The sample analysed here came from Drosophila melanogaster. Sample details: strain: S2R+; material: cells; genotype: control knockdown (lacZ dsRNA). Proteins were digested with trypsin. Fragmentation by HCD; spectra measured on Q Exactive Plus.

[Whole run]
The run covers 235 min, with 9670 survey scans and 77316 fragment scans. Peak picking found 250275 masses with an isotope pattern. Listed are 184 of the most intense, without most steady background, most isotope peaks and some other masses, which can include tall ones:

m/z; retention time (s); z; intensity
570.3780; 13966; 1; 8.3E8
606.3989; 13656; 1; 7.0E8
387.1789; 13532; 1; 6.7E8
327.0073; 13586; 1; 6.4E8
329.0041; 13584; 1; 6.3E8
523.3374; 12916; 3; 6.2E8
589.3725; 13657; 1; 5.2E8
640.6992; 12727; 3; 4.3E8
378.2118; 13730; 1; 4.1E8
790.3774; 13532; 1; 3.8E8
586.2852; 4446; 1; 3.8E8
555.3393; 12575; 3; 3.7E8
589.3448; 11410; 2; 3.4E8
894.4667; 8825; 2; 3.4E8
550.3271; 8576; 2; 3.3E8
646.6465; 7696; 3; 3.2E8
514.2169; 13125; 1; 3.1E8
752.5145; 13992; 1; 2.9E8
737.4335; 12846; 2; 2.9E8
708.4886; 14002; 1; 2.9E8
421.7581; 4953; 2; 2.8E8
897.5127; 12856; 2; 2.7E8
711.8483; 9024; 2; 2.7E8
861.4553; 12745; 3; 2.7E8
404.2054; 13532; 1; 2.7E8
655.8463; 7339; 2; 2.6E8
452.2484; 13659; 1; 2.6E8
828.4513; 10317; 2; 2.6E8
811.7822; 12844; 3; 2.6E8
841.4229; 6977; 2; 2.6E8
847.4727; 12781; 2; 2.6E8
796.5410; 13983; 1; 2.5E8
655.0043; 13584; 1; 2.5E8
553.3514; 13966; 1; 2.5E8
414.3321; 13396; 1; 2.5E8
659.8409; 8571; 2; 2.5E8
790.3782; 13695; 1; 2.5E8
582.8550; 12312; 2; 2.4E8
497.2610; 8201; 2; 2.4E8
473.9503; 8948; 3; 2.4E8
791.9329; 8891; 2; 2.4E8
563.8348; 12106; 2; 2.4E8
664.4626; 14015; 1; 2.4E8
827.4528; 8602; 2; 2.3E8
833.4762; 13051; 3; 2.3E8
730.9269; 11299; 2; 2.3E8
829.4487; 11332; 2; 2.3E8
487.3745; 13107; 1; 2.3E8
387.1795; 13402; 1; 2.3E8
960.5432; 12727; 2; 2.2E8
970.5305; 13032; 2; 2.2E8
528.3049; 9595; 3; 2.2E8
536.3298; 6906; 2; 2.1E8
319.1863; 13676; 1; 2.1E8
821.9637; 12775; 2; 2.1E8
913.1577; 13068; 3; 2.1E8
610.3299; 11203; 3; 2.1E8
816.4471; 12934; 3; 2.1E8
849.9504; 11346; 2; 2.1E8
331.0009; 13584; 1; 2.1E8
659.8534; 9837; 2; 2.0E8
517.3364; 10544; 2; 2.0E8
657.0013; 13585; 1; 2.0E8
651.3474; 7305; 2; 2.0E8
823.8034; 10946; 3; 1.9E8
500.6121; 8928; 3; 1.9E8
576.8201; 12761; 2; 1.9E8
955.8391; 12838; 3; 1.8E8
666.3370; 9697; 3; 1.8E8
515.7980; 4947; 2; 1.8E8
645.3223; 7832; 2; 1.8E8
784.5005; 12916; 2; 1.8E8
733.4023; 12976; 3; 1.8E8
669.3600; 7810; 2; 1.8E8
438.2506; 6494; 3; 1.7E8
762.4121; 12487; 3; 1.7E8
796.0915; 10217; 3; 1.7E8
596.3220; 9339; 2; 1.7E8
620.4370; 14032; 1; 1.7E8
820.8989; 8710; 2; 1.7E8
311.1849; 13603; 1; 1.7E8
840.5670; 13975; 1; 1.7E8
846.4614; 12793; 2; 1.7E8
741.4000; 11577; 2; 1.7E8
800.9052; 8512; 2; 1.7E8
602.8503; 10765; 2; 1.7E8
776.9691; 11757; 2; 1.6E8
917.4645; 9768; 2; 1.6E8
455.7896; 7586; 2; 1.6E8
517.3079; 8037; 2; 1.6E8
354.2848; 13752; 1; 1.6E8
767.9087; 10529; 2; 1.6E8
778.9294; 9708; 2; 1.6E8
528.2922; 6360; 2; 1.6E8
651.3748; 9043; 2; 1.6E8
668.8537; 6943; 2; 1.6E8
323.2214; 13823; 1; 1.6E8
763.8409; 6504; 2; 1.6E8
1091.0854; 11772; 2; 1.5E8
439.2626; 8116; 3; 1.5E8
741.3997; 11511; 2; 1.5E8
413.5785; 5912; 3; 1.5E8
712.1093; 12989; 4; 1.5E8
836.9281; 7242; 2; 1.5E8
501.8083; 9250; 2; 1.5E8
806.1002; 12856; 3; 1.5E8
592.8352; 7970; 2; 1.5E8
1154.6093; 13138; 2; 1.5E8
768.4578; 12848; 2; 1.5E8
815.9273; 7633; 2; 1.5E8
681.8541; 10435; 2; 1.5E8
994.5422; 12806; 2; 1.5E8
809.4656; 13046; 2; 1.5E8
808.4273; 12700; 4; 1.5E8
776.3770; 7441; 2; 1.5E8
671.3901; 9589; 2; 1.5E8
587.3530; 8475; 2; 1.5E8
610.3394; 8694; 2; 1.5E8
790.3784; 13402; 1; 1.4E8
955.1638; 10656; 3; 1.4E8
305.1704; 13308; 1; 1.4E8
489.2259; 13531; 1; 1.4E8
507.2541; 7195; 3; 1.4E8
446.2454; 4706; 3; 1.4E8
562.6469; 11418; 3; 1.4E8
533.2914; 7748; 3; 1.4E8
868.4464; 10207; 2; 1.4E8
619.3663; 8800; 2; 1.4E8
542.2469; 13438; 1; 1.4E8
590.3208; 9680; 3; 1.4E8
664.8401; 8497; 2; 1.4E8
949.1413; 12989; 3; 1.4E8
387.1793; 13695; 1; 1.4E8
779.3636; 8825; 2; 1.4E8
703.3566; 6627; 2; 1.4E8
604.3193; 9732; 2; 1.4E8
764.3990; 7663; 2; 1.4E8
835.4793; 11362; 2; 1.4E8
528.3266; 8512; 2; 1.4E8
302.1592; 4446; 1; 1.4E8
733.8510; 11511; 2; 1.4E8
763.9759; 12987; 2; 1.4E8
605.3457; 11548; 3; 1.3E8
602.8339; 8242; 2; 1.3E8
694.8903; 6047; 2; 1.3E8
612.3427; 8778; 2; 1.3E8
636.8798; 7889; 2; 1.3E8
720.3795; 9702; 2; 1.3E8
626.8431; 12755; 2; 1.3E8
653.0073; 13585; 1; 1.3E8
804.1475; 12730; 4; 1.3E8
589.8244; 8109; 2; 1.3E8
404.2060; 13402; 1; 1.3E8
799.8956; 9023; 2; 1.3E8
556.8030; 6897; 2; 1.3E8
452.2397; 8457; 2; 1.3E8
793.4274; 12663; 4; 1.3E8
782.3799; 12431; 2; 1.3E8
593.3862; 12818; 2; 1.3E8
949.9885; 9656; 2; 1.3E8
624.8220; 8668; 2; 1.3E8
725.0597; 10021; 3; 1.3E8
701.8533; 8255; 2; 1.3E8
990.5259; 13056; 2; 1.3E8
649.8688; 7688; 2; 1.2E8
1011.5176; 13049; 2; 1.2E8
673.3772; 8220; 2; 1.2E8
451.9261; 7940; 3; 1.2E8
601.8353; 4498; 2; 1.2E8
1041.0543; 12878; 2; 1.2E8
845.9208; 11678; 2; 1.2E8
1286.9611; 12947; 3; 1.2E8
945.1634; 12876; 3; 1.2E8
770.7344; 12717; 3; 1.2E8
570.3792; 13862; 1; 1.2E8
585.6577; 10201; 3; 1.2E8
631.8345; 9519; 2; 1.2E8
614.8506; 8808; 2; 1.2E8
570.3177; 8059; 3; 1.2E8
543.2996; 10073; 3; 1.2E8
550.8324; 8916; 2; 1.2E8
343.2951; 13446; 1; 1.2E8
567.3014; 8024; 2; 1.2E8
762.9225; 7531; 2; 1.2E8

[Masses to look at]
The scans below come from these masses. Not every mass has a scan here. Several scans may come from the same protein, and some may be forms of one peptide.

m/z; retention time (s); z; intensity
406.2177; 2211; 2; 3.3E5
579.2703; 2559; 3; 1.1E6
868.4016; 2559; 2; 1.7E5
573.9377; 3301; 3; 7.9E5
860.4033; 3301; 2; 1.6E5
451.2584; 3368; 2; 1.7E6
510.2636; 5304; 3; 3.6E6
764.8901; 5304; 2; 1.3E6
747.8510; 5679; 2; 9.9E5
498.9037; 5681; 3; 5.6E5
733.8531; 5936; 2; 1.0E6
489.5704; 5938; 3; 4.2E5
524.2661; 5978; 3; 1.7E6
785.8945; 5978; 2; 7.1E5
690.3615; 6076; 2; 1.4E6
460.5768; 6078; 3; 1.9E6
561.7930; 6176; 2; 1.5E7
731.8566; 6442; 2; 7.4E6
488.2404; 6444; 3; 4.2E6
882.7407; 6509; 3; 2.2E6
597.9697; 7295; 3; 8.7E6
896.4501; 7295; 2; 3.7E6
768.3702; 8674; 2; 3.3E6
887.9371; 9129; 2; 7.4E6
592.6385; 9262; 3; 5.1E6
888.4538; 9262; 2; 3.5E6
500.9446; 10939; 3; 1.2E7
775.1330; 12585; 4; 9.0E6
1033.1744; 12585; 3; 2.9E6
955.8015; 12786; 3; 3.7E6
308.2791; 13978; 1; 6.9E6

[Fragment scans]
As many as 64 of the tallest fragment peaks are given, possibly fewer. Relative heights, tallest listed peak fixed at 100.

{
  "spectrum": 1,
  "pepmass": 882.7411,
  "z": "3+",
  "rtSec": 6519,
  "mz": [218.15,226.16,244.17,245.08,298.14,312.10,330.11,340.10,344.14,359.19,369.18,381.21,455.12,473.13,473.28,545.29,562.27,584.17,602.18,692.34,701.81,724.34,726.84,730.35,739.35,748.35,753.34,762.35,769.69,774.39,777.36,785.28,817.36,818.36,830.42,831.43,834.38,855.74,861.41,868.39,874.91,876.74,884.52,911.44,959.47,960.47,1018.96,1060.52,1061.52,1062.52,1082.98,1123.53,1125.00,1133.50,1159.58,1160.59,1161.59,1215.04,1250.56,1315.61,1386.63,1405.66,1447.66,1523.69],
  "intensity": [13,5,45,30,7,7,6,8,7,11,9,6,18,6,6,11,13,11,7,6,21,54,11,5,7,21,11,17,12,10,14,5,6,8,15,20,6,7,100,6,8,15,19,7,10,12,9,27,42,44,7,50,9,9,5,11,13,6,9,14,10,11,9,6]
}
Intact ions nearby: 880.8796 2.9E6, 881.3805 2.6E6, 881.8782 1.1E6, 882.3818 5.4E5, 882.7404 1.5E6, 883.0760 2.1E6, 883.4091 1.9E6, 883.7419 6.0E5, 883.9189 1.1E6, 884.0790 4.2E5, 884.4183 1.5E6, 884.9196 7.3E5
Annotated peaks: y2 +AK (218.15), y3 +Y (381.21), y8 (911.44), y10 +PD (1123.53), y10++ (562.27), y20+++ (769.69), b12 (1386.63), b13 +H (1523.69), b13++ (762.35), b15++ +PD (868.39), b18++ +TAE (1018.96), b19++ +Q (1082.98), b20++ +T (1133.50), b21++ +Y (1215.04), b22++ +A (1250.56), b13-H2O++ (753.34), b20-NH3++ (1125.00), parent-CH4SO+++ (861.41), parent-H2O+++ (876.74)
Match: (pyro)-QLDETANRLM(ox)QSHPDTAEQTYAK, 90%

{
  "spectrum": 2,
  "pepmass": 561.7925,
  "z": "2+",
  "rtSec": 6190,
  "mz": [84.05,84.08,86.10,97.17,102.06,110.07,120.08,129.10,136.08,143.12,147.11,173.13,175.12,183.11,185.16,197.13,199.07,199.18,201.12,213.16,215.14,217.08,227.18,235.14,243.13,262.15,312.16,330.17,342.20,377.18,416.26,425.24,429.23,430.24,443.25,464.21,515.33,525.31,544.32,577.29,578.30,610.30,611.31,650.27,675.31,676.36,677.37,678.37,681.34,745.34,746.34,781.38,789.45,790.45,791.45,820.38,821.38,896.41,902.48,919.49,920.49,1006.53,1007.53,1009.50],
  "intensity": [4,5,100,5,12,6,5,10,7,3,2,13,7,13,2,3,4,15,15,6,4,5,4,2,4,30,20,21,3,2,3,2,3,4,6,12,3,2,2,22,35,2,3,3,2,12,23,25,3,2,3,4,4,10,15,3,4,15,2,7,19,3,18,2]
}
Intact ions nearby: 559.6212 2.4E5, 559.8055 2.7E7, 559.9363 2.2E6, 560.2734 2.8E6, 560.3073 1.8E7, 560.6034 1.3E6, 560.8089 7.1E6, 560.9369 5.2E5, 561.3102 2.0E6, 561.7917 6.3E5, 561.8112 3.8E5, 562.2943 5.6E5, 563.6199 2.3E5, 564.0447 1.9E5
Annotated peaks: y1 +R (175.12), y3 +LQ (416.26), y6 +SYD (781.38), y7 +D (896.41), y8 +L (1009.50), b2 +LL (227.18), b3 +D (342.20), b4 +S (429.23), a2 (199.18), Q-NH3 immonium (84.05), L/I immonium (86.10), Y immonium (136.08)
Match: LLDSYDLQR, 99%

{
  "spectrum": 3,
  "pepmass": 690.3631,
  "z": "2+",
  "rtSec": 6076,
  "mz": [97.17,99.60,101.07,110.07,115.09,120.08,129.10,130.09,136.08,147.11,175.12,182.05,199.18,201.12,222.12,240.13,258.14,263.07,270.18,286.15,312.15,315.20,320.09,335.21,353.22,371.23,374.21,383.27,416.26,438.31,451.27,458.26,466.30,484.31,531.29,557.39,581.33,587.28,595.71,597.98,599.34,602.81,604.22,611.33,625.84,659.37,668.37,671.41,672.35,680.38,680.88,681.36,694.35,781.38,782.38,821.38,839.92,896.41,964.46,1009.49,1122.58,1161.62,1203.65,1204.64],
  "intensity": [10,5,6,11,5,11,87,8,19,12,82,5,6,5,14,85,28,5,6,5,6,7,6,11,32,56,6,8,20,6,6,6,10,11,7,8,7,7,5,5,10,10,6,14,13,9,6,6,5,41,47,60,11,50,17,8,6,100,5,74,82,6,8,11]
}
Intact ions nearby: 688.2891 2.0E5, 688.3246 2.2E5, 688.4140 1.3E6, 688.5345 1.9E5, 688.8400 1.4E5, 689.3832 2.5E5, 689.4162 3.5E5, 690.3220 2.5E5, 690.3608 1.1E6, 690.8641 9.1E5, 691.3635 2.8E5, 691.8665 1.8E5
Compared with scan 2, the neutral mass is about 257.14 Da heavier. Recurring here: that scan's y1, y3, y6, y7 and y8. Moved by the same mass: scan 2's b2 to 484.31 (b4 here), b3 to 599.34 (b5 here).
Annotated peaks: y1 +R (175.12), y3 +LQ (416.26), y4 +D (531.29), y5 +Y (694.35), y6 +S (781.38), y7 +D (896.41), y8 +L (1009.49), y9 +L (1122.58), y10++ +K (625.84), b2 +EK (258.14), b3 +L (371.23), b4 +L (484.31), b5 +D (599.34), b8 +SYD (964.46), y2-NH3 (286.15), b2-H2O (240.13), b3-H2O (353.22), b4-H2O (466.30), b5-H2O (581.33), parent-H2O++ (681.36), Q immonium (101.07), Y immonium (136.08)
Match: EKLLDSYDLQR, 99%

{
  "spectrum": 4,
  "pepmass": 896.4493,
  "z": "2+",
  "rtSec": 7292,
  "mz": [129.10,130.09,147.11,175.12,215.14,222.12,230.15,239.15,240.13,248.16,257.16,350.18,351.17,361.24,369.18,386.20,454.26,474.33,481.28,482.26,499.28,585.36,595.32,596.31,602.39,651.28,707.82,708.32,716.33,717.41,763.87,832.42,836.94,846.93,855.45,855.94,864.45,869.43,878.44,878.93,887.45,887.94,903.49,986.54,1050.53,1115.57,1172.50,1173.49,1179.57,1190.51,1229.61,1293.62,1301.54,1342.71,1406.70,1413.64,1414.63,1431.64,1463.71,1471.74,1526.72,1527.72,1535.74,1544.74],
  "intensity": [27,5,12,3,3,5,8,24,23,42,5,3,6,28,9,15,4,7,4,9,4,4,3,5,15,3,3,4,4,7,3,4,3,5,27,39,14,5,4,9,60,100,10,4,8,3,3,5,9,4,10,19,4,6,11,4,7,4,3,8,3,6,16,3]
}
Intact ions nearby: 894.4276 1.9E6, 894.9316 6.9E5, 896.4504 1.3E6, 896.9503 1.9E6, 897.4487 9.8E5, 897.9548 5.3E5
Annotated peaks: y1 +K (147.11), y2 +T (248.16), y3 +I (361.24), y4 +I (474.33), y5 +Q (602.39), y6 +D (717.41), y7 +W (903.49), y8 +M(ox) (1050.53), y9 +E (1179.57), y10 +N (1293.62), y11 +I (1406.70), y12 +E (1535.74), y13++ +K (832.42), b2 +QK (257.16), b3 +E (386.20), b4 +I (499.28), b9 (1190.51), b11++ +QI (716.33), b12 +I (1544.74), y1-H2O (129.10), y1-NH3 (130.09), y2-H2O (230.15), y5-NH3 (585.36), y9-CH4SO (1115.57), y10-CH4SO (1229.61), y11-CH4SO (1342.71), y12-CH4SO (1471.74), b2-H2O (239.15), b2-NH3 (240.13), b3-NH3 (369.18), b4-H2O (481.28), b4-NH3 (482.26), b5-H2O (595.32), b5-NH3 (596.31), b9-H2O (1172.50), b9-NH3 (1173.49), b10-NH3 (1301.54), b10-NH3++ (651.28), b11-H2O (1413.64), b11-NH3 (1414.63), b11-NH3++ (707.82), b12-NH3 (1527.72), b12-H2O++ (763.87), parent-CH4SO++ (864.45), parent-H2O++ (887.45), parent-NH3++ (887.94), internal IT (215.14), b11-NH3++ isotope (708.32)
Match: QKEINEM(ox)WDQIITK, 99%

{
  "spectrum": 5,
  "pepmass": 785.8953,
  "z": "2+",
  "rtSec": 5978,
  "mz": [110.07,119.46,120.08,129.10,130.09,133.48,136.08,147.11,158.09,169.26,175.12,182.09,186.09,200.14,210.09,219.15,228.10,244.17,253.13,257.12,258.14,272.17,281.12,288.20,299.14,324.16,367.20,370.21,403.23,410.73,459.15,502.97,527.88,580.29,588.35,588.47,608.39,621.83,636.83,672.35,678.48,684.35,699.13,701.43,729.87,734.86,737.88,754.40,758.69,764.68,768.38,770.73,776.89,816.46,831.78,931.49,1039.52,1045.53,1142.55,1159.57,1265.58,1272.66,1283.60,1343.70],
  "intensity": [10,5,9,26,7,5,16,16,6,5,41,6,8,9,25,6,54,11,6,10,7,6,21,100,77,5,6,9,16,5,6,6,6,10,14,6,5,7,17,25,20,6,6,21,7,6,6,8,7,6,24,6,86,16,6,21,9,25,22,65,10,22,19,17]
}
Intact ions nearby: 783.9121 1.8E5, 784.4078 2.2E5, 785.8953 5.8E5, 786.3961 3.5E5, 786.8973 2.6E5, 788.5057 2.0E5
Annotated peaks: y1 +R (175.12), y2 +L (288.20), y3 +D (403.23), y5 +GK (588.35), y6 +L (701.43), y7 +D (816.46), y8 +D (931.49), y9 +N (1045.53), y10 +N (1159.57), y10++ (580.29), y11 +L (1272.66), y11++ (636.83), y12 +A (1343.70), y12++ (672.35), b2 +(ac)-AN (228.10), b3 +A (299.14), b12 (1283.60), y1-NH3 (158.09), y10-NH3 (1142.55), b2-H2O (210.09), b3-H2O (281.12), b12-H2O (1265.58), parent-H2O++ (776.89), internal NA (186.09), internal NNDD (459.15)
Match: (ac)-ANALNNDDLGKDLR, 85%

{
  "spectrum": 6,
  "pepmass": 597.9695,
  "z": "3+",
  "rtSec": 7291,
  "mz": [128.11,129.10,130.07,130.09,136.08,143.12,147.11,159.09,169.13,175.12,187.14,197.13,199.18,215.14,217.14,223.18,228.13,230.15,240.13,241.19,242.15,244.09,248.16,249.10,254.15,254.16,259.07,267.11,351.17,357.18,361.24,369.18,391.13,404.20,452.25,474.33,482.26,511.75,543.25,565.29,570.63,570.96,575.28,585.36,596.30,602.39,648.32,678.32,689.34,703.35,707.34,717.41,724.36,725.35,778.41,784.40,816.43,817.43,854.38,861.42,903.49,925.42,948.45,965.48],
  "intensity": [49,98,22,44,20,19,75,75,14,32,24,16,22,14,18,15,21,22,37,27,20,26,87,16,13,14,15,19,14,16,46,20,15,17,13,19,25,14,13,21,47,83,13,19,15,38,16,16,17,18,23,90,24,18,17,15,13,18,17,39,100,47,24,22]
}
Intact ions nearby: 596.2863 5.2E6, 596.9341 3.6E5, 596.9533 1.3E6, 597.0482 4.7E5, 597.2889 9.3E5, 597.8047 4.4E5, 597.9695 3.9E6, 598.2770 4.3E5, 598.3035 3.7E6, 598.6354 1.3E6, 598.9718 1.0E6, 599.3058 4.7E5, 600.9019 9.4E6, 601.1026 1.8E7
The same neutral mass as scan 4, at another charge and at about the same time. The peaks in common include that scan's y1, y2, y3, y4, y5, y6 and y7.
Annotated peaks: y1 +K (147.11), y2 +T (248.16), y3 +I (361.24), y4 +I (474.33), y5 +Q (602.39), y6 +D (717.41), y7 +W (903.49), y7++ (452.25), y1-H2O (129.10), y1-NH3 (130.09), y2-H2O (230.15), y5-NH3 (585.36), b2-NH3 (240.13), b3-NH3 (369.18), b4-NH3 (482.26), b5-NH3 (596.30), b6-H2O (724.36), b6-NH3 (725.35), internal IT-CO (187.14), internal IT-H2O (197.13), internal IT (215.14), internal IN (228.13), internal QI (242.15), internal NE (244.09), internal EIN (357.18), internal NEM(ox) (391.13), internal WDQI (543.25), W immonium (159.09)
Match: QKEINEM(ox)WDQIITK, 99%

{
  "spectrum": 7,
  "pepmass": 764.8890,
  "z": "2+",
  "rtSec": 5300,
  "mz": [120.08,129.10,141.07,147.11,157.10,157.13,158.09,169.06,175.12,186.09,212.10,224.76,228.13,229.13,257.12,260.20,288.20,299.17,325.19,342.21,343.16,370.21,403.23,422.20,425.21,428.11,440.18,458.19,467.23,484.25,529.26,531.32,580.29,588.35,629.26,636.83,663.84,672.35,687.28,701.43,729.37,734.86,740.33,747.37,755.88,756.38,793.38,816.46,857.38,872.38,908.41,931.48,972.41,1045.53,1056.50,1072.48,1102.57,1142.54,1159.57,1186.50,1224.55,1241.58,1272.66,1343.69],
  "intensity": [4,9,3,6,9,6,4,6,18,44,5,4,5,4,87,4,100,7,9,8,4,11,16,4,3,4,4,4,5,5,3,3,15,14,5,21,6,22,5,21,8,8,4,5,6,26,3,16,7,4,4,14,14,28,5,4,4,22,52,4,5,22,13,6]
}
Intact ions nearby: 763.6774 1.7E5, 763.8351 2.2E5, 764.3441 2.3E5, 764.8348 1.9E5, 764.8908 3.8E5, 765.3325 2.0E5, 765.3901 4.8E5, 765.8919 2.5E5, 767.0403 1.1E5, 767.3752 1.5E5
Relative to scan 5, the neutral mass is about 42.01 Da lighter. Recurring here: scan 5's y8, y9, y10, y10++, y11, y11++, y12 and y12++. Moved by the same mass: that scan's b2 to 186.09, b3 to 257.12, b12 to 1241.58.
Annotated peaks: y1 +R (175.12), y2 +L (288.20), y3 +D (403.23), y4 +K (531.32), y5 +G (588.35), y6 +L (701.43), y7 +D (816.46), y8 +D (931.48), y9 +N (1045.53), y10 +N (1159.57), y10++ (580.29), y11 +L (1272.66), y11++ (636.83), y12 +A (1343.69), y12++ (672.35), y13++ +N (729.37), b2 +AN (186.09), b3 +A (257.12), b4 +L (370.21), b5 +N (484.25), b12 (1241.58), y10-NH3 (1142.54), y12-NH3++ (663.84), b2-NH3 (169.06), b5-NH3 (467.23), b12-NH3 (1224.55), a2 (158.09), a3 (229.13), a4 (342.21), parent-H2O++ (755.88), parent-NH3++ (756.38), internal LN (228.13), internal NAL (299.17), internal NDDL (458.19)
Match: ANALNNDDLGKDLR, 99%

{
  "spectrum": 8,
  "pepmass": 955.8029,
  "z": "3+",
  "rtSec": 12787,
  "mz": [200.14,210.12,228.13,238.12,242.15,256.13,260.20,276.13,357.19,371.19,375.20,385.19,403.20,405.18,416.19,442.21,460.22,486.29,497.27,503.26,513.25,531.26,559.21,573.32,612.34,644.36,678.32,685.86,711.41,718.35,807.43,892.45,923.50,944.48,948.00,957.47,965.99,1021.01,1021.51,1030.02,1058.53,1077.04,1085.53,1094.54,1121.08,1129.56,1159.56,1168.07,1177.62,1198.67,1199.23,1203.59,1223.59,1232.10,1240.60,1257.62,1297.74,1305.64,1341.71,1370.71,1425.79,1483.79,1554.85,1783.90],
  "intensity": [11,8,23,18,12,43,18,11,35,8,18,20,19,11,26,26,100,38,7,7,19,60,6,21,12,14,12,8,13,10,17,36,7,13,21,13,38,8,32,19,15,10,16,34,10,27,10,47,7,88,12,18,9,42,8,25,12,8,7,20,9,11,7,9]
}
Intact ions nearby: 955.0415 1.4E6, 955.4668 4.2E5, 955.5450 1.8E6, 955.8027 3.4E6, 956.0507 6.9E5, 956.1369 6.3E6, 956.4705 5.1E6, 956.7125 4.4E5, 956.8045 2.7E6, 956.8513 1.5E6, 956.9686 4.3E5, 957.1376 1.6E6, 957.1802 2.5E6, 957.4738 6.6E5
Annotated peaks: y2 +IK (260.20), y4 +PE (486.29), y5 +S (573.32), y6 +A (644.36), y7 +Y (807.43), y8 +H (944.48), y9 +N (1058.53), y10 +A (1129.56), y11 +Q (1257.62), y12 +L (1370.71), y12++ (685.86), y13 +L (1483.79), y16 +GNE (1783.90), y16++ (892.45), y17++ +F (965.99), y18++ +Q (1030.02), y19++ +E (1094.54), y20++ +F (1168.07), y21++ +A (1203.59), y22++ +G (1232.10), y23++ +F (1305.64), b3 +(+26)-AGT (256.13), b4 +F (403.20), b5 +G (460.22), b6 +A (531.26), b7 +F (678.32), y11-NH3 (1240.60), y17-NH3++ (957.47), y18-H2O++ (1021.01), y18-NH3++ (1021.51), y19-H2O++ (1085.53), y20-NH3++ (1159.56), y22-NH3++ (1223.59), b3-H2O (238.12), b4-H2O (385.19), b5-H2O (442.21), b6-H2O (513.25), a3 (228.13), a4 (375.20), a6 (503.26), internal LQ (242.15), internal QF (276.13), internal FEQ (405.18)
Match: (+26)-AGTFGAFEQFGNELLQANHYASPEIK, 85%

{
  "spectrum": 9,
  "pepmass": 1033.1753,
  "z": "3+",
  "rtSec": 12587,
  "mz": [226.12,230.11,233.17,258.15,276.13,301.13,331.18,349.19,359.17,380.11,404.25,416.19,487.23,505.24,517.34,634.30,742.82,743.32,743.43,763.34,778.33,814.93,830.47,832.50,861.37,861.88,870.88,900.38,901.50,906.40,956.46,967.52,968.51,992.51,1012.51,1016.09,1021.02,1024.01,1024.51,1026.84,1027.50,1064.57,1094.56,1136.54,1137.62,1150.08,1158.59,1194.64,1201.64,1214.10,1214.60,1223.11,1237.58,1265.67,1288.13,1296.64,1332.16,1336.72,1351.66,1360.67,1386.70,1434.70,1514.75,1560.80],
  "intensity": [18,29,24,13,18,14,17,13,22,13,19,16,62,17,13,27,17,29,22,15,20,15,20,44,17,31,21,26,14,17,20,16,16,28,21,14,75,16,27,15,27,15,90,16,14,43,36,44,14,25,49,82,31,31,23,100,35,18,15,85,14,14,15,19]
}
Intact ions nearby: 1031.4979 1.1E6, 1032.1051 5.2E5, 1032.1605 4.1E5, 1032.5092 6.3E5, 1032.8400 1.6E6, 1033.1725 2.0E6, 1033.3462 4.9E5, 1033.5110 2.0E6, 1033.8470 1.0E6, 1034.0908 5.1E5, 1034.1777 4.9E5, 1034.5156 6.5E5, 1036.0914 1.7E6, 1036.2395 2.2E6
Annotated peaks: y3 +KEK (404.25), y4 +I (517.34), y6 +PE (743.43), y7 +S (830.47), y8 +A (901.50), y12 (1386.70), y13 +Q (1514.75), y17++ (992.51), y18++ +G (1021.02), y19++ +F (1094.56), y20++ +Q (1158.59), y21++ +E (1223.11), y22++ +F (1296.64), y23++ +A (1332.16), y24++ +G (1360.67), b3 +AGT (230.11), b6 +FGA (505.24), y2-H2O (258.15), y18-NH3++ (1012.51), y20-NH3++ (1150.08), y21-H2O++ (1214.10), y21-NH3++ (1214.60), y22-NH3++ (1288.13), y24-H2O++ (1351.66), b4-H2O (359.17), b5-H2O (416.19), b6-H2O (487.23), b7-H2O (634.30), b8-H2O (763.34), parent-H2O+++ (1026.84), internal QF (276.13), internal HY (301.13)
Match: AGTFGAFEQFGNELLQANHYASPEIKEK picked at isotope +1, 99%

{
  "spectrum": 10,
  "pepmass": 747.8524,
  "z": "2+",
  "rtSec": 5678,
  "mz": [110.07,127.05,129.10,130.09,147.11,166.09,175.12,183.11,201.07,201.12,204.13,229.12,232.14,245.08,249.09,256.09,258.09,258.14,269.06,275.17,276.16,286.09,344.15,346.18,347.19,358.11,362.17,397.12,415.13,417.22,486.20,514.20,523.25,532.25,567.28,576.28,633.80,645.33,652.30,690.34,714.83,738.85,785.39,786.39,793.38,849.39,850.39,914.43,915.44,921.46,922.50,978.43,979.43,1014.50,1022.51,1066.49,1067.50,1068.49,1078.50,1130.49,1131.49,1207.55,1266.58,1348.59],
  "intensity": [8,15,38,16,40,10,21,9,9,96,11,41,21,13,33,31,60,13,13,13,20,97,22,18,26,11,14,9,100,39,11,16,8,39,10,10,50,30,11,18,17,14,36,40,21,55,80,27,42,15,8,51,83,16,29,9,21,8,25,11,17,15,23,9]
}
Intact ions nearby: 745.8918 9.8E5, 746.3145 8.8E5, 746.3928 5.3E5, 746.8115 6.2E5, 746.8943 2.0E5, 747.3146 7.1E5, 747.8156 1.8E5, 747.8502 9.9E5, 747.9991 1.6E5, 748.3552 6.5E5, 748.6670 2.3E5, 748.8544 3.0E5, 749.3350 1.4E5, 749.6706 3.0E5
Annotated peaks: y1 +K (147.11), y2 +E (276.16), y3 +A (347.19), y6 +DW(diox)I (793.38), y7 +K (921.46), y8 +T (1022.51), y9++ +E (576.28), y10 +D (1266.58), y10++ (633.80), y11++ +I (690.34), b2 +DI (229.12), b3 +D (344.15), b11 (1348.59), y1-H2O (129.10), y1-NH3 (130.09), y2-H2O (258.14), y9-H2O++ (567.28), b9-NH3 (1131.49), a2 (201.12), parent-H2O++ (738.85)
Match: DIDETKDW(diox)IAEK, 85%

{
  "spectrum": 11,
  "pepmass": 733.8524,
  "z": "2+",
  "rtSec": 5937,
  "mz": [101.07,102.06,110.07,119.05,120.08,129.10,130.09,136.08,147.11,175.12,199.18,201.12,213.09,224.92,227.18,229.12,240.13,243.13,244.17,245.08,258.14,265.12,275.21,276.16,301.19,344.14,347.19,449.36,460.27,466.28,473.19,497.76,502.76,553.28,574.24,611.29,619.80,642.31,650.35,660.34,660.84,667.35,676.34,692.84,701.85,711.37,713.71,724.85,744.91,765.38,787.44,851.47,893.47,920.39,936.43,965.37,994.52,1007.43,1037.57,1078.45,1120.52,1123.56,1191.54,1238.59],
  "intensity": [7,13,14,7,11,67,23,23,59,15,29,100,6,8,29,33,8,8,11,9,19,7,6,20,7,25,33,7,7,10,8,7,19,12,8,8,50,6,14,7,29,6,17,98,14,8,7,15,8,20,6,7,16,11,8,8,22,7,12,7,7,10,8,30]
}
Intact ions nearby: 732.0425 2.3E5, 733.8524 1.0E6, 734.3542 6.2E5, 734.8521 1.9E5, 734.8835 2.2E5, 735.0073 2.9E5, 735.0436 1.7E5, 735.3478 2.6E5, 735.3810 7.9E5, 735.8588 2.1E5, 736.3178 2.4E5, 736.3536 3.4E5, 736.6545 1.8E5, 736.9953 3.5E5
Compared with scan 10, the neutral mass is about 28.00 Da lighter. Shared peaks include that scan's b2, b3, y1, y2 and y3. Moved by the same mass, divided by the ion's charge: scan 10's y6 to 765.38, y7 to 893.47, y8 to 994.52, y10 to 1238.59, y10++ to 619.80.
Annotated peaks: y1 +K (147.11), y2 +E (276.16), y3 +A (347.19), y4 +I (460.27), y5 +W(kyn) (650.35), y6 +D (765.38), y7 +K (893.47), y8 +T (994.52), y8++ (497.76), y9 +E (1123.56), y10 +D (1238.59), y10++ (619.80), y11++ +I (676.34), b2 +DI (229.12), b3 +D (344.14), b4 +E (473.19), b5 +T (574.24), b8 +KDW(kyn) (1007.43), b9 +I (1120.52), b10 +A (1191.54), y1-H2O (129.10), y1-NH3 (130.09), y2-H2O (258.14), y9-H2O++ (553.28), a2 (201.12), parent-H2O++ (724.85), internal DE (245.08), E immonium (102.06)
Match: DIDETKDW(kyn)IAEK, 90%

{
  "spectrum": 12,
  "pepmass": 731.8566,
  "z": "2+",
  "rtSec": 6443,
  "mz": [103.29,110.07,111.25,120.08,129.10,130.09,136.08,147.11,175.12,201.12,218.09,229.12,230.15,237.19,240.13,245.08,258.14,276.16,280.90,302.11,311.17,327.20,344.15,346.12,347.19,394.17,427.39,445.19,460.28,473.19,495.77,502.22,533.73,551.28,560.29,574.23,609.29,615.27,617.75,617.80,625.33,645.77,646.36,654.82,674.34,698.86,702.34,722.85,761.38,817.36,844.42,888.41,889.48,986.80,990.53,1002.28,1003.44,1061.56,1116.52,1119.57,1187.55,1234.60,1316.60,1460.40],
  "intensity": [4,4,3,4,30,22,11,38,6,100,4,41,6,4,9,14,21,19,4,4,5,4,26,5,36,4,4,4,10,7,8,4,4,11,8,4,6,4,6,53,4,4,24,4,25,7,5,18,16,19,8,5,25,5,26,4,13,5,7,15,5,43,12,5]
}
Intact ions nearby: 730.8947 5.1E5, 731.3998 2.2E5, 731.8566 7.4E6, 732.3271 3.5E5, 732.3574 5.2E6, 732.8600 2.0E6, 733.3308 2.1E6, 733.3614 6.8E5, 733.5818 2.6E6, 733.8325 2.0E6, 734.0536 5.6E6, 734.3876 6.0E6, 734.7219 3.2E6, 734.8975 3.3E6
Against scan 11, the neutral mass is about 3.99 Da lighter. Shared peaks include that scan's b2, b3, b4, b5, y1, y2, y3 and y4. Shifted by that mass: that scan's b8 to 1003.44, b9 to 1116.52, b10 to 1187.55, y5 to 646.36, y6 to 761.38.
Annotated peaks: y1 +K (147.11), y2 +E (276.16), y3 +A (347.19), y4 +I (460.28), y5 +W (646.36), y6 +D (761.38), y7 +K (889.48), y8 +T (990.53), y8++ (495.77), y9 +E (1119.57), y9++ (560.29), y10 +D (1234.60), y10++ (617.80), y11++ +I (674.34), b2 +DI (229.12), b3 +D (344.15), b4 +E (473.19), b5 +T (574.23), b7 +KD (817.36), b8 +W (1003.44), b8++ (502.22), b9 +I (1116.52), b10 +A (1187.55), b11 +E (1316.60), y1-H2O (129.10), y1-NH3 (130.09), y2-H2O (258.14), y9-H2O++ (551.28), y10-NH3++ (609.29), a2 (201.12), a4 (445.19), parent-H2O++ (722.85), internal TK (230.15), internal DE (245.08), internal DW (302.11), internal DET (346.12)
Match: DIDETKDWIAEK, 99%

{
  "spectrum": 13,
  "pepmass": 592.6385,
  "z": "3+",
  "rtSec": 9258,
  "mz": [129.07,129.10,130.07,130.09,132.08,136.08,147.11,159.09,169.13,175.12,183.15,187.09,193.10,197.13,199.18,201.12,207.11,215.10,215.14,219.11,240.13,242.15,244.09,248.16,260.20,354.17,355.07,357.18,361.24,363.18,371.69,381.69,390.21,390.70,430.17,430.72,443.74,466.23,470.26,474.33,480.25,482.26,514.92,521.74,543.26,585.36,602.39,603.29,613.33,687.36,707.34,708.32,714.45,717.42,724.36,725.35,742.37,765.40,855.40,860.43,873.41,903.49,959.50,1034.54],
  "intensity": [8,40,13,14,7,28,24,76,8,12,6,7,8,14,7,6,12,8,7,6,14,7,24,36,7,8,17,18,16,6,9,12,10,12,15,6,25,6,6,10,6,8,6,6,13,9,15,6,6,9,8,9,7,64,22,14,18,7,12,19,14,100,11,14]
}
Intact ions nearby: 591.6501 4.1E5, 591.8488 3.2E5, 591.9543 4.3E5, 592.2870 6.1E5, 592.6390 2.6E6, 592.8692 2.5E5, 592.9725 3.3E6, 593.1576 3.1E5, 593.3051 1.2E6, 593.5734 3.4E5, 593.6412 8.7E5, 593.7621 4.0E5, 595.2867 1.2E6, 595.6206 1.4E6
Against scan 4, this peptide measures about 15.99 Da lighter. Shared peaks include scan 4's y1, y2, y3, y4, y5, y6 and y7. Shifted by that mass: that scan's y8 to 1034.54.
Annotated peaks: y1 +K (147.11), y2 +T (248.16), y3 +I (361.24), y4 +I (474.33), y5 +Q (602.39), y6 +D (717.42), y7 +W (903.49), y8 +M (1034.54), b5 (613.33), b6 +E (742.37), b6++ (371.69), b7 +M (873.41), y1-H2O (129.10), y1-NH3 (130.09), y5-NH3 (585.36), y7-NH3++ (443.74), b2-NH3 (240.13), b4-NH3 (482.26), b6-H2O (724.36), b6-NH3 (725.35), b6-NH3++ (363.18), b7-H2O (855.40), b8-NH3++ (521.74), internal IT-H2O (197.13), internal IT (215.14), internal QI (242.15), internal NE (244.09), internal EIN (357.18), internal WDQ (430.17), internal DQII (470.26), internal WDQI (543.26), W immonium (159.09)
Match: QKEINEMWDQIITK, 99%

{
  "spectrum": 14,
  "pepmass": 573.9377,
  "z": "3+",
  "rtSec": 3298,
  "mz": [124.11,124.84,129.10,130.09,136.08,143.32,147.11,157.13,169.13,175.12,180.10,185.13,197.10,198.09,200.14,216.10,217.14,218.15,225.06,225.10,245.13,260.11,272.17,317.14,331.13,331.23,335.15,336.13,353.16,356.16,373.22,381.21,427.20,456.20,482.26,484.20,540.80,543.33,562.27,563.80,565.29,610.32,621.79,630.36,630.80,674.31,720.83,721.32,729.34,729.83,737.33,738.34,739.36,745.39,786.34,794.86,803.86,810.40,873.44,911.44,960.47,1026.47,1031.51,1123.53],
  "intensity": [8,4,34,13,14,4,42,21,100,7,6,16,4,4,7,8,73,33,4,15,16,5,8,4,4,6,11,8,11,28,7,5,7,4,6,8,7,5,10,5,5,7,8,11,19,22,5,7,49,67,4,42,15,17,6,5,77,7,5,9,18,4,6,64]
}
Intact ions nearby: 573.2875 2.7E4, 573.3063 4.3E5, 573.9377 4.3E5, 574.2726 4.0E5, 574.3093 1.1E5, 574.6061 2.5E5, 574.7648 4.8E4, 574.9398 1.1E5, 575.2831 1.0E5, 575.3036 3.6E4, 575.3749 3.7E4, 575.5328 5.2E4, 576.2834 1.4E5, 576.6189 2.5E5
Compared with scan 1, the neutral mass is about 926.41 Da lighter. The peaks in common include that scan's y2, y3, y8, y10 and y10++.
Annotated peaks: y1 +K (147.11), y2 +A (218.15), y3 +Y (381.21), y4 +T (482.26), y5 +Q (610.32), y6 +E (739.36), y7 +A (810.40), y8 +T (911.44), y9 +D (1026.47), y10 +P (1123.53), y10++ (562.27), y11++ +H (630.80), y12++ +S (674.31), y13++ +Q (738.34), y14++ +M (803.86), b2 +LM (245.13), y1-H2O (129.10), y1-NH3 (130.09), y2-H2O (200.14), y11-H2O++ (621.79), y13-H2O++ (729.34), y13-NH3++ (729.83), y14-H2O++ (794.86), b3-NH3 (356.16), a2 (217.14), internal SH-CO (197.10), internal QS-H2O (198.09), internal QS (216.10), internal SH (225.10), internal MQ (260.11), internal QSH-H2O (335.15), internal QSH (353.16), internal MQSH (484.20), Y immonium (136.08)
Match: LMQSHPDTAEQTYAK, 99%

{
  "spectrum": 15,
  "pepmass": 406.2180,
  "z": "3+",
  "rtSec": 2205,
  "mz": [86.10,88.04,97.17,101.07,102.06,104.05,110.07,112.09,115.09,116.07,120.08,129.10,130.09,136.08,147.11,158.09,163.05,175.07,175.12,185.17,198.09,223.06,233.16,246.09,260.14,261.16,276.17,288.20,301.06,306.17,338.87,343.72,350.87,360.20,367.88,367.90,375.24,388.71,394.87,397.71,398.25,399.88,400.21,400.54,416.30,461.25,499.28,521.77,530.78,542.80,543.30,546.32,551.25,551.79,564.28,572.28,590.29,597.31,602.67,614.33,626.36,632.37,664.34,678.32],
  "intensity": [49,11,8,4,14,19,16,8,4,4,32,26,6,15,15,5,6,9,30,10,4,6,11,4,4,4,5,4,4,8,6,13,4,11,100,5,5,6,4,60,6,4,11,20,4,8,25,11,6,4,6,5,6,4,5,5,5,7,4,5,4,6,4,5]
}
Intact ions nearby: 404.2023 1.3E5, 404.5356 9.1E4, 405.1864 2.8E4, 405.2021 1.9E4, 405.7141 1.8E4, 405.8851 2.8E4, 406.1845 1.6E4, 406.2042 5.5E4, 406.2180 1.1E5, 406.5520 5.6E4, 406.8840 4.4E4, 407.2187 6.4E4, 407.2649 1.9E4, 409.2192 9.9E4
Annotated peaks: y1 +R (175.12), y3 +AN (360.20), y4 +T (461.25), y5 +E (590.29), y9++ (551.79), b3 +IRQ (398.25), b5 +LD (626.36), y1-NH3 (158.09), y5-H2O (572.28), parent-H2O+++ (399.88), parent-NH3+++ (400.21), L/I immonium (86.10), D immonium (88.04), Q immonium (101.07), E immonium (102.06), R-NH3 immonium (112.09)
Match: IRQLDETANR picked at isotope +1, 75%

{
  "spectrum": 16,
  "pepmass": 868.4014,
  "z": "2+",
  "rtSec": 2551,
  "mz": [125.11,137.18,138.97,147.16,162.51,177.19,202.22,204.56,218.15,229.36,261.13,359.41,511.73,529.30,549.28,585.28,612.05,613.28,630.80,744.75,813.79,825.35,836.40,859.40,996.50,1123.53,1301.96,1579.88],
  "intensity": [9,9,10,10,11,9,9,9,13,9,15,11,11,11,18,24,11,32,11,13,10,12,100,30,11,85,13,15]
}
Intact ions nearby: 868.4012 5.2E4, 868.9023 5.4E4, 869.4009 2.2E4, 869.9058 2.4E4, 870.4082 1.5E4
Relative to scan 14, the neutral mass is about 16.00 Da heavier. Recurring here: scan 14's y2, y10 and y11++. Moved by the same mass: that scan's b2 to 261.13.
Annotated peaks: y2 +AK (218.15), y10 (1123.53), y11++ +H (630.80), b2 +LM(ox) (261.13), b5 +QSH (613.28), b7 +PD (825.35), b5-CH4SO (549.28), a5 (585.28), parent-CH4SO++ (836.40), parent-H2O++ (859.40)
Match: LM(ox)QSHPDTAEQTYAK, 90%

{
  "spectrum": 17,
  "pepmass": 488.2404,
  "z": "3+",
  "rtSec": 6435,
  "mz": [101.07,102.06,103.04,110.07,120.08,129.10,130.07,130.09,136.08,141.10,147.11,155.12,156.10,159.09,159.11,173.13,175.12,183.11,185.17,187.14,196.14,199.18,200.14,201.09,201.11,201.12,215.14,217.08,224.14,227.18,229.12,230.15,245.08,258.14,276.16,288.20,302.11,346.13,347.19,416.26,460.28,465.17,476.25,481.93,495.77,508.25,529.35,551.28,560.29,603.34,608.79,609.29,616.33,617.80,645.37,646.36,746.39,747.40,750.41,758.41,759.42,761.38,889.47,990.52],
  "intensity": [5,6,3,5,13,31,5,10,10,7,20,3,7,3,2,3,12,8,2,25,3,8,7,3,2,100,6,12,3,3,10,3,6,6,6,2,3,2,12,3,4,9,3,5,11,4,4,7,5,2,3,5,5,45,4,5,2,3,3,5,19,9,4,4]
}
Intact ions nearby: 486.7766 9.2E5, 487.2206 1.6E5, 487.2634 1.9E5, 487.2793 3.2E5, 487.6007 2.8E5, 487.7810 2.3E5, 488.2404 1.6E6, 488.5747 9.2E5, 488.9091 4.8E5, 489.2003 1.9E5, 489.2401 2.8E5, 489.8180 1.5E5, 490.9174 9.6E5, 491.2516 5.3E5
The same neutral mass as scan 12, at another charge and at about the same time. Shared peaks include that scan's y4, y5, y6, y7, y8, y8++, y9++ and y10++.
Annotated peaks: y1 +K (147.11), y2 +E (276.16), y3 +A (347.19), y4 +I (460.28), y5 +W (646.36), y6 +D (761.38), y7 +K (889.47), y8 +T (990.52), y8++ (495.77), y9++ +E (560.29), y10++ +D (617.80), b2 +DI (229.12), y1-H2O (129.10), y1-NH3 (130.09), y2-H2O (258.14), y9-H2O++ (551.28), y10-H2O++ (608.79), y10-NH3++ (609.29), a2 (201.12), internal AE (201.09), internal DE-CO (217.08), internal TK (230.15), internal DE (245.08), internal DW (302.11), internal DET (346.13), E immonium (102.06), W immonium (159.09)
Match: DIDETKDWIAEK, 99%

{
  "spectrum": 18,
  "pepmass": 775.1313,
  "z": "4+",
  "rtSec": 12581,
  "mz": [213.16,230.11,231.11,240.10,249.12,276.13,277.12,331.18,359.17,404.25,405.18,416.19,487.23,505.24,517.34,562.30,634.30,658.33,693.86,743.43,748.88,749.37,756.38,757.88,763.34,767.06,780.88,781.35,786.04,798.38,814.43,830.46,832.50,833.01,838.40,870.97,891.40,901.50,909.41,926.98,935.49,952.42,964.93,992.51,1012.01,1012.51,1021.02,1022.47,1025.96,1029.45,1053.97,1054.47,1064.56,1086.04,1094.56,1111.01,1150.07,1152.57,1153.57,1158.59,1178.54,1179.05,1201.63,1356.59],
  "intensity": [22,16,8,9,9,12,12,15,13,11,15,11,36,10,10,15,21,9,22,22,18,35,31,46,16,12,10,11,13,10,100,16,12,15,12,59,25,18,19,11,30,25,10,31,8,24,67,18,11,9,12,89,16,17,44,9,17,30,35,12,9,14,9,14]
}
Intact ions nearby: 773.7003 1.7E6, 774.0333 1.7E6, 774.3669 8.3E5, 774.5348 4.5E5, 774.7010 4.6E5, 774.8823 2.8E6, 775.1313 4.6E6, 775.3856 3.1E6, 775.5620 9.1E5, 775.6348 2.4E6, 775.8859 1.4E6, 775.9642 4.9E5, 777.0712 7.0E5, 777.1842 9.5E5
Annotated peaks: y3 +KEK (404.25), y4 +I (517.34), y6 +PE (743.43), y7 +S (830.46), y8 +A (901.50), y9 +Y (1064.56), y10 +H (1201.63), y11++ +N (658.33), y12++ +A (693.86), y13++ +Q (757.88), y14++ +L (814.43), y15++ +L (870.97), y16++ +E (935.49), y17++ +N (992.51), y18++ +G (1021.02), y19++ +F (1094.56), y20++ +Q (1158.59), b3 +AGT (230.11), b6 +FGA (505.24), b8 +FE (781.35), b9 +Q (909.41), b13 (1356.59), y13-H2O++ (748.88), y13-NH3++ (749.37), y16-NH3++ (926.98), y18-H2O++ (1012.01), y18-NH3++ (1012.51), y19-NH3++ (1086.04), y20-NH3++ (1150.07), b4-H2O (359.17), b5-H2O (416.19), b6-H2O (487.23), b7-H2O (634.30), b8-H2O (763.34), b9-H2O (891.40), internal TF-H2O (231.11), internal TF (249.12), internal QF (276.13), internal FE (277.12), internal FEQ (405.18)
Match: AGTFGAFEQFGNELLQANHYASPEIKEK picked at isotope +1, 99%

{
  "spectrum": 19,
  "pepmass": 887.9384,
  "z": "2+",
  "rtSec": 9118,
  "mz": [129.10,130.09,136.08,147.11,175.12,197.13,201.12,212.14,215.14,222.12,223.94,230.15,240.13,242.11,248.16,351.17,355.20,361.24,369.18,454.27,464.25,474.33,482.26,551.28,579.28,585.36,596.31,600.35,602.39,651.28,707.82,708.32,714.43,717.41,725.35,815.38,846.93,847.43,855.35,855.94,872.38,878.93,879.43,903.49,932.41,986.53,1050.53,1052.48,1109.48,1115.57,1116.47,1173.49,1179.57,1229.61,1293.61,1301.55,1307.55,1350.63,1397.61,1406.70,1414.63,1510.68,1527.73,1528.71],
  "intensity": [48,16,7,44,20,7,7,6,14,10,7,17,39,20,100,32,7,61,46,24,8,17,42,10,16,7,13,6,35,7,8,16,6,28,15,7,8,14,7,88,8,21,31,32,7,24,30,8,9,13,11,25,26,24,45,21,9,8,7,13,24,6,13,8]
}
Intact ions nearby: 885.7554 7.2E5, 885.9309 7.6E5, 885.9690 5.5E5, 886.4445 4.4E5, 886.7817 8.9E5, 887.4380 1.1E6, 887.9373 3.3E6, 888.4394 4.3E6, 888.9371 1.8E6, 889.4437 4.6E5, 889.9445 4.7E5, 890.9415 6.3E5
Against scan 4, the neutral mass is about 17.02 Da lighter. Shared peaks include scan 4's y4, y5, y6, y7, y8, y9, y10 and y11. Shifted by that mass, divided by the ion's charge: scan 4's b2 to 240.13, b3 to 369.18, b4 to 482.26, b9 to 1173.49, b11++ to 707.82.
Annotated peaks: y1 +K (147.11), y2 +T (248.16), y3 +I (361.24), y4 +I (474.33), y5 +Q (602.39), y6 +D (717.41), y7 +W (903.49), y8 +M(ox) (1050.53), y9 +E (1179.57), y10 +N (1293.61), y11 +I (1406.70), b2 +(pyro)-QK (240.13), b3 +E (369.18), b4 +I (482.26), b5 +N (596.31), b6 +E (725.35), b7 +M(ox) (872.38), b9 +WD (1173.49), b10 +Q (1301.55), b10++ (651.28), b11 +I (1414.63), b11++ (707.82), b12 +I (1527.73), y1-H2O (129.10), y1-NH3 (130.09), y2-H2O (230.15), y5-NH3 (585.36), y8-CH4SO (986.53), y9-CH4SO (1115.57), y10-CH4SO (1229.61), b2-H2O (222.12), b3-H2O (351.17), b4-H2O (464.25), b5-NH3 (579.28), b6-NH3 (708.32), b7-NH3 (855.35), b9-CH4SO (1109.48), b11-CH4SO (1350.63), b11-NH3 (1397.61), b12-NH3 (1510.68), a2 (212.14), a4 (454.27), parent-CH4SO++ (855.94), parent-H2O++ (878.93), parent-NH3++ (879.43), internal IT-H2O (197.13), internal IT (215.14)
Match: (pyro)-QKEINEM(ox)WDQIITK, 99%

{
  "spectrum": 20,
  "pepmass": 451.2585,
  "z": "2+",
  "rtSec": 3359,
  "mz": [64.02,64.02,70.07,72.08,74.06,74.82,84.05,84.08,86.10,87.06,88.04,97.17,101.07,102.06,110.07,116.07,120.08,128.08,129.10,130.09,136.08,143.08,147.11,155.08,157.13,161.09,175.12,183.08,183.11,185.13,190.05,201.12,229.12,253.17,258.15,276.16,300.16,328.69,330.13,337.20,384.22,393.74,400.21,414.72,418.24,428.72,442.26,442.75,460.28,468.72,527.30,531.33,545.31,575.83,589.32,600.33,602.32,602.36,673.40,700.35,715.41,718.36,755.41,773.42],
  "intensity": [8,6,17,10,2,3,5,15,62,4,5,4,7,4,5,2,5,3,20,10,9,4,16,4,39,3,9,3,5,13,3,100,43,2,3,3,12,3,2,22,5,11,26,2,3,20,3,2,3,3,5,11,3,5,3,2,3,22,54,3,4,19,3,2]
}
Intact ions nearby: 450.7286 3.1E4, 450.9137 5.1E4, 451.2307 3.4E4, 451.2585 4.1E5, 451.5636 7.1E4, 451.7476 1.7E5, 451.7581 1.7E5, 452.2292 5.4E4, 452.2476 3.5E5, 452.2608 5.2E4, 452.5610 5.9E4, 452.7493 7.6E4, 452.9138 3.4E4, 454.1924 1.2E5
Annotated peaks: y1 +K (147.11), y3 +RD (418.24), y4 +L (531.33), y5 +A (602.36), y6 +A (673.40), y6++ (337.20), y7++ +L (393.74), b2 +DL (229.12), b3 +A (300.16), b7 (755.41), y1-H2O (129.10), y1-NH3 (130.09), y6-NH3++ (328.69), a1 (88.04), a2 (201.12), parent-H2O++ (442.26), parent-NH3++ (442.75), internal AA (143.08), internal LA-CO (157.13), internal LA (185.13), K-NH3 immonium (84.08), L/I immonium (86.10)
Match: DLAALRDK, 99%

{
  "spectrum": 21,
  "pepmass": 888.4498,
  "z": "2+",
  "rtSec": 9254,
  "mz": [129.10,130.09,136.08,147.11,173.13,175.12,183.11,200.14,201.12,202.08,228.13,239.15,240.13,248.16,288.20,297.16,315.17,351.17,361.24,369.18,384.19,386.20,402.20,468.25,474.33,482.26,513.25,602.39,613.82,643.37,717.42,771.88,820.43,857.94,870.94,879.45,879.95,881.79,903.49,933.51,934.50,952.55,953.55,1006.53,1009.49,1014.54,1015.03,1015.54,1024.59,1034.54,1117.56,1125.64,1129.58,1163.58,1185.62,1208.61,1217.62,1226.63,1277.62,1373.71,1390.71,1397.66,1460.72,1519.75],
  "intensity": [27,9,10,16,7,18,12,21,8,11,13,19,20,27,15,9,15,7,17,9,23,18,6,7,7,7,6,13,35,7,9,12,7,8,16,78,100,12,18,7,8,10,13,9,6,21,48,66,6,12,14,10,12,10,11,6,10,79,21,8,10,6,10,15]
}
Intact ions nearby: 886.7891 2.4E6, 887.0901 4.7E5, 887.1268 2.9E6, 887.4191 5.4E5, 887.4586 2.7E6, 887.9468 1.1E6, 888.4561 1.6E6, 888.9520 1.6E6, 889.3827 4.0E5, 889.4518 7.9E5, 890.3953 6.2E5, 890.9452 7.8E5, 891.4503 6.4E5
Same neutral mass as scan 13, at another charge and at about the same time. Shared peaks include scan 13's y1, y2, y3, y4, y5, y6, y7 and y8.
Annotated peaks: y1 +K (147.11), y2 +T (248.16), y3 +I (361.24), y4 +I (474.33), y5 +Q (602.39), y6 +D (717.42), y7 +W (903.49), y8 +M (1034.54), y9 +E (1163.58), y10 +N (1277.62), y11 +I (1390.71), y12 +E (1519.75), b3 +QKE (386.20), y1-H2O (129.10), y1-NH3 (130.09), b2-H2O (239.15), b2-NH3 (240.13), b3-NH3 (369.18), b4-NH3 (482.26), b11-H2O (1397.66), parent-H2O++ (879.45), parent-NH3++ (879.95)
Match: QKEINEMWDQIITK, 99%

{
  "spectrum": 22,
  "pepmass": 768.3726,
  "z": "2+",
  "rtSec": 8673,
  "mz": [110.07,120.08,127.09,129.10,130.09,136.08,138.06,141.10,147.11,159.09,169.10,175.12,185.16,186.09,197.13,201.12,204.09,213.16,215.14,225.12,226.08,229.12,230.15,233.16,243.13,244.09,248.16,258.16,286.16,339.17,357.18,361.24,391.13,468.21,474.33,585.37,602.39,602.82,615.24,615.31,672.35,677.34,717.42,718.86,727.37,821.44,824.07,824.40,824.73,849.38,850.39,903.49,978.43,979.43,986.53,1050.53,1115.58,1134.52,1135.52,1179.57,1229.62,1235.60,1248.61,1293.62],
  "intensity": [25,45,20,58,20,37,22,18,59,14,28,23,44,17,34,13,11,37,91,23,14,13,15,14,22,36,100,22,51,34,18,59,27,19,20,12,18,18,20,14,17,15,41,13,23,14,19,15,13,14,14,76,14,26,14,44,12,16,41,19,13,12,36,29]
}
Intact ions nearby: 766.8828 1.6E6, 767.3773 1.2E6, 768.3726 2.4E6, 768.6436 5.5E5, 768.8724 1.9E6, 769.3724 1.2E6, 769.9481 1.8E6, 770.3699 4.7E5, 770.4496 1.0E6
Relative to scan 4, the neutral mass is about 256.15 Da lighter. Shared peaks include that scan's y3, y4, y5, y6, y7, y8, y9 and y10. Moved by the same mass: that scan's b4 to 243.13 (b2 here).
Annotated peaks: y1 +K (147.11), y2 +T (248.16), y3 +I (361.24), y4 +I (474.33), y5 +Q (602.39), y6 +D (717.42), y7 +W (903.49), y8 +M(ox) (1050.53), y9 +E (1179.57), y10 +N (1293.62), b2 +EI (243.13), b3 +N (357.18), y1-H2O (129.10), y1-NH3 (130.09), y2-H2O (230.15), y8-CH4SO (986.53), y9-CH4SO (1115.58), y10-CH4SO (1229.62), b2-H2O (225.12), b3-H2O (339.17), b4-H2O (468.21), b5-H2O (615.24), a2 (215.14), internal NE-H2O (226.08), internal NE (244.09), internal NEM(ox) (391.13), W immonium (159.09)
Match: EINEM(ox)WDQIITK, 99%

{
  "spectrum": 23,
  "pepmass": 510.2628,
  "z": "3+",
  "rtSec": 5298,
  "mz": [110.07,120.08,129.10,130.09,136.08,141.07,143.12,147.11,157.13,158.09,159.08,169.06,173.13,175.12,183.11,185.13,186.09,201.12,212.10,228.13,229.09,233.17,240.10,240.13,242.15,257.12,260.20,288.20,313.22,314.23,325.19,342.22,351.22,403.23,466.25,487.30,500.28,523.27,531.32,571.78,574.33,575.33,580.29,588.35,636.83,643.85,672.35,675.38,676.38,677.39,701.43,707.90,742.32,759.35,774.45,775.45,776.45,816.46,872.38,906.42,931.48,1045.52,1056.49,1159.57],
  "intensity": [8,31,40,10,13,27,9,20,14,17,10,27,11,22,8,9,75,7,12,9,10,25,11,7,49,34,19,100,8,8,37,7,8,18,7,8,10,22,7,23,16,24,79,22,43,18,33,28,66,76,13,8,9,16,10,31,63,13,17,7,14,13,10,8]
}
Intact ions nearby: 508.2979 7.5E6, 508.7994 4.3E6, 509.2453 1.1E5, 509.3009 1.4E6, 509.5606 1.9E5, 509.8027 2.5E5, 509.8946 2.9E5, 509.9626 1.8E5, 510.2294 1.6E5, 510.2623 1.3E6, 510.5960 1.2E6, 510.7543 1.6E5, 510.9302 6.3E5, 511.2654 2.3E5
Same neutral mass as scan 7, in a different charge state and at about the same time. Recurring here: that scan's y6, y7, y8, y9, y10, y10++, y11++ and y12++.
Annotated peaks: y1 +R (175.12), y2 +L (288.20), y3 +D (403.23), y5 +GK (588.35), y6 +L (701.43), y6++ (351.22), y7 +D (816.46), y8 +D (931.48), y8++ (466.25), y9 +N (1045.52), y9++ (523.27), y10 +N (1159.57), y10++ (580.29), y11++ +L (636.83), y12++ +A (672.35), b2 +AN (186.09), b3 +A (257.12), y10-NH3++ (571.78), b2-NH3 (169.06), b3-NH3 (240.10), a2 (158.09), internal AL-CO (157.13), internal AL (185.13), internal LN (228.13), internal NN (229.09)
Match: ANALNNDDLGKDLR, 99%

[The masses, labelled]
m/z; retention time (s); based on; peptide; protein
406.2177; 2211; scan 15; IRQLDETANR picked at isotope +1 (uncertain); alpha-Spec, if the peptide is right
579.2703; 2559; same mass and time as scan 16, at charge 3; LM(ox)QSHPDTAEQTYAK; alpha-Spec
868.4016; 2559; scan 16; LM(ox)QSHPDTAEQTYAK; alpha-Spec
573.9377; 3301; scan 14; LMQSHPDTAEQTYAK; alpha-Spec
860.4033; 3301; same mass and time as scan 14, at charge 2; LMQSHPDTAEQTYAK; alpha-Spec
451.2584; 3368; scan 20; DLAALRDK; alpha-Spec
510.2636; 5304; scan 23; ANALNNDDLGKDLR; alpha-Spec
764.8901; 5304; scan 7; ANALNNDDLGKDLR; alpha-Spec
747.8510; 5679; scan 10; DIDETKDW(diox)IAEK; alpha-Spec
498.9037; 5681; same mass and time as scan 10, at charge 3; DIDETKDW(diox)IAEK; alpha-Spec
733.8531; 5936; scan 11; DIDETKDW(kyn)IAEK; alpha-Spec
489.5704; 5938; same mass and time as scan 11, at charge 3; DIDETKDW(kyn)IAEK; alpha-Spec
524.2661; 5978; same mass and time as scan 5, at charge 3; (ac)-ANALNNDDLGKDLR; alpha-Spec
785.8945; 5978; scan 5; (ac)-ANALNNDDLGKDLR; alpha-Spec
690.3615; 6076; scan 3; EKLLDSYDLQR; alpha-Spec
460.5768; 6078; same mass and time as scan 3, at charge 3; EKLLDSYDLQR; alpha-Spec
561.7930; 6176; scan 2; LLDSYDLQR; alpha-Spec
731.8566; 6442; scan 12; DIDETKDWIAEK; alpha-Spec
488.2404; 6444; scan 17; DIDETKDWIAEK; alpha-Spec
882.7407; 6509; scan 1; (pyro)-QLDETANRLM(ox)QSHPDTAEQTYAK; alpha-Spec
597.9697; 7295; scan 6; QKEINEM(ox)WDQIITK; alpha-Spec
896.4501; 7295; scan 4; QKEINEM(ox)WDQIITK; alpha-Spec
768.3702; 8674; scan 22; EINEM(ox)WDQIITK; alpha-Spec
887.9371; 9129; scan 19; (pyro)-QKEINEM(ox)WDQIITK; alpha-Spec
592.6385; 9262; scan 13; QKEINEMWDQIITK; alpha-Spec
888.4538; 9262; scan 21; QKEINEMWDQIITK; alpha-Spec
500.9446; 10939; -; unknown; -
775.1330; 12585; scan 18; AGTFGAFEQFGNELLQANHYASPEIKEK picked at isotope +1; alpha-Spec
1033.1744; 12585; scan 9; AGTFGAFEQFGNELLQANHYASPEIKEK picked at isotope +1; alpha-Spec
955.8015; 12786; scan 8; (+26)-AGTFGAFEQFGNELLQANHYASPEIK; alpha-Spec
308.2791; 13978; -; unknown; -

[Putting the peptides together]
- Scans 1, 2, 3, 4, 5, 6, 7, 8, 9, 10, 11, 12, 13, 14, 16, 17, 18, 19, 20, 21, 22 and 23: 11 peptides of Spectrin alpha chain (alpha-Spec, P13395). These scans cover residues 1189-1214, 1229-1236, 1239-1275, 1281-1291 and 1340-1367 of its 2415 residues. Scan 15 may belong here too.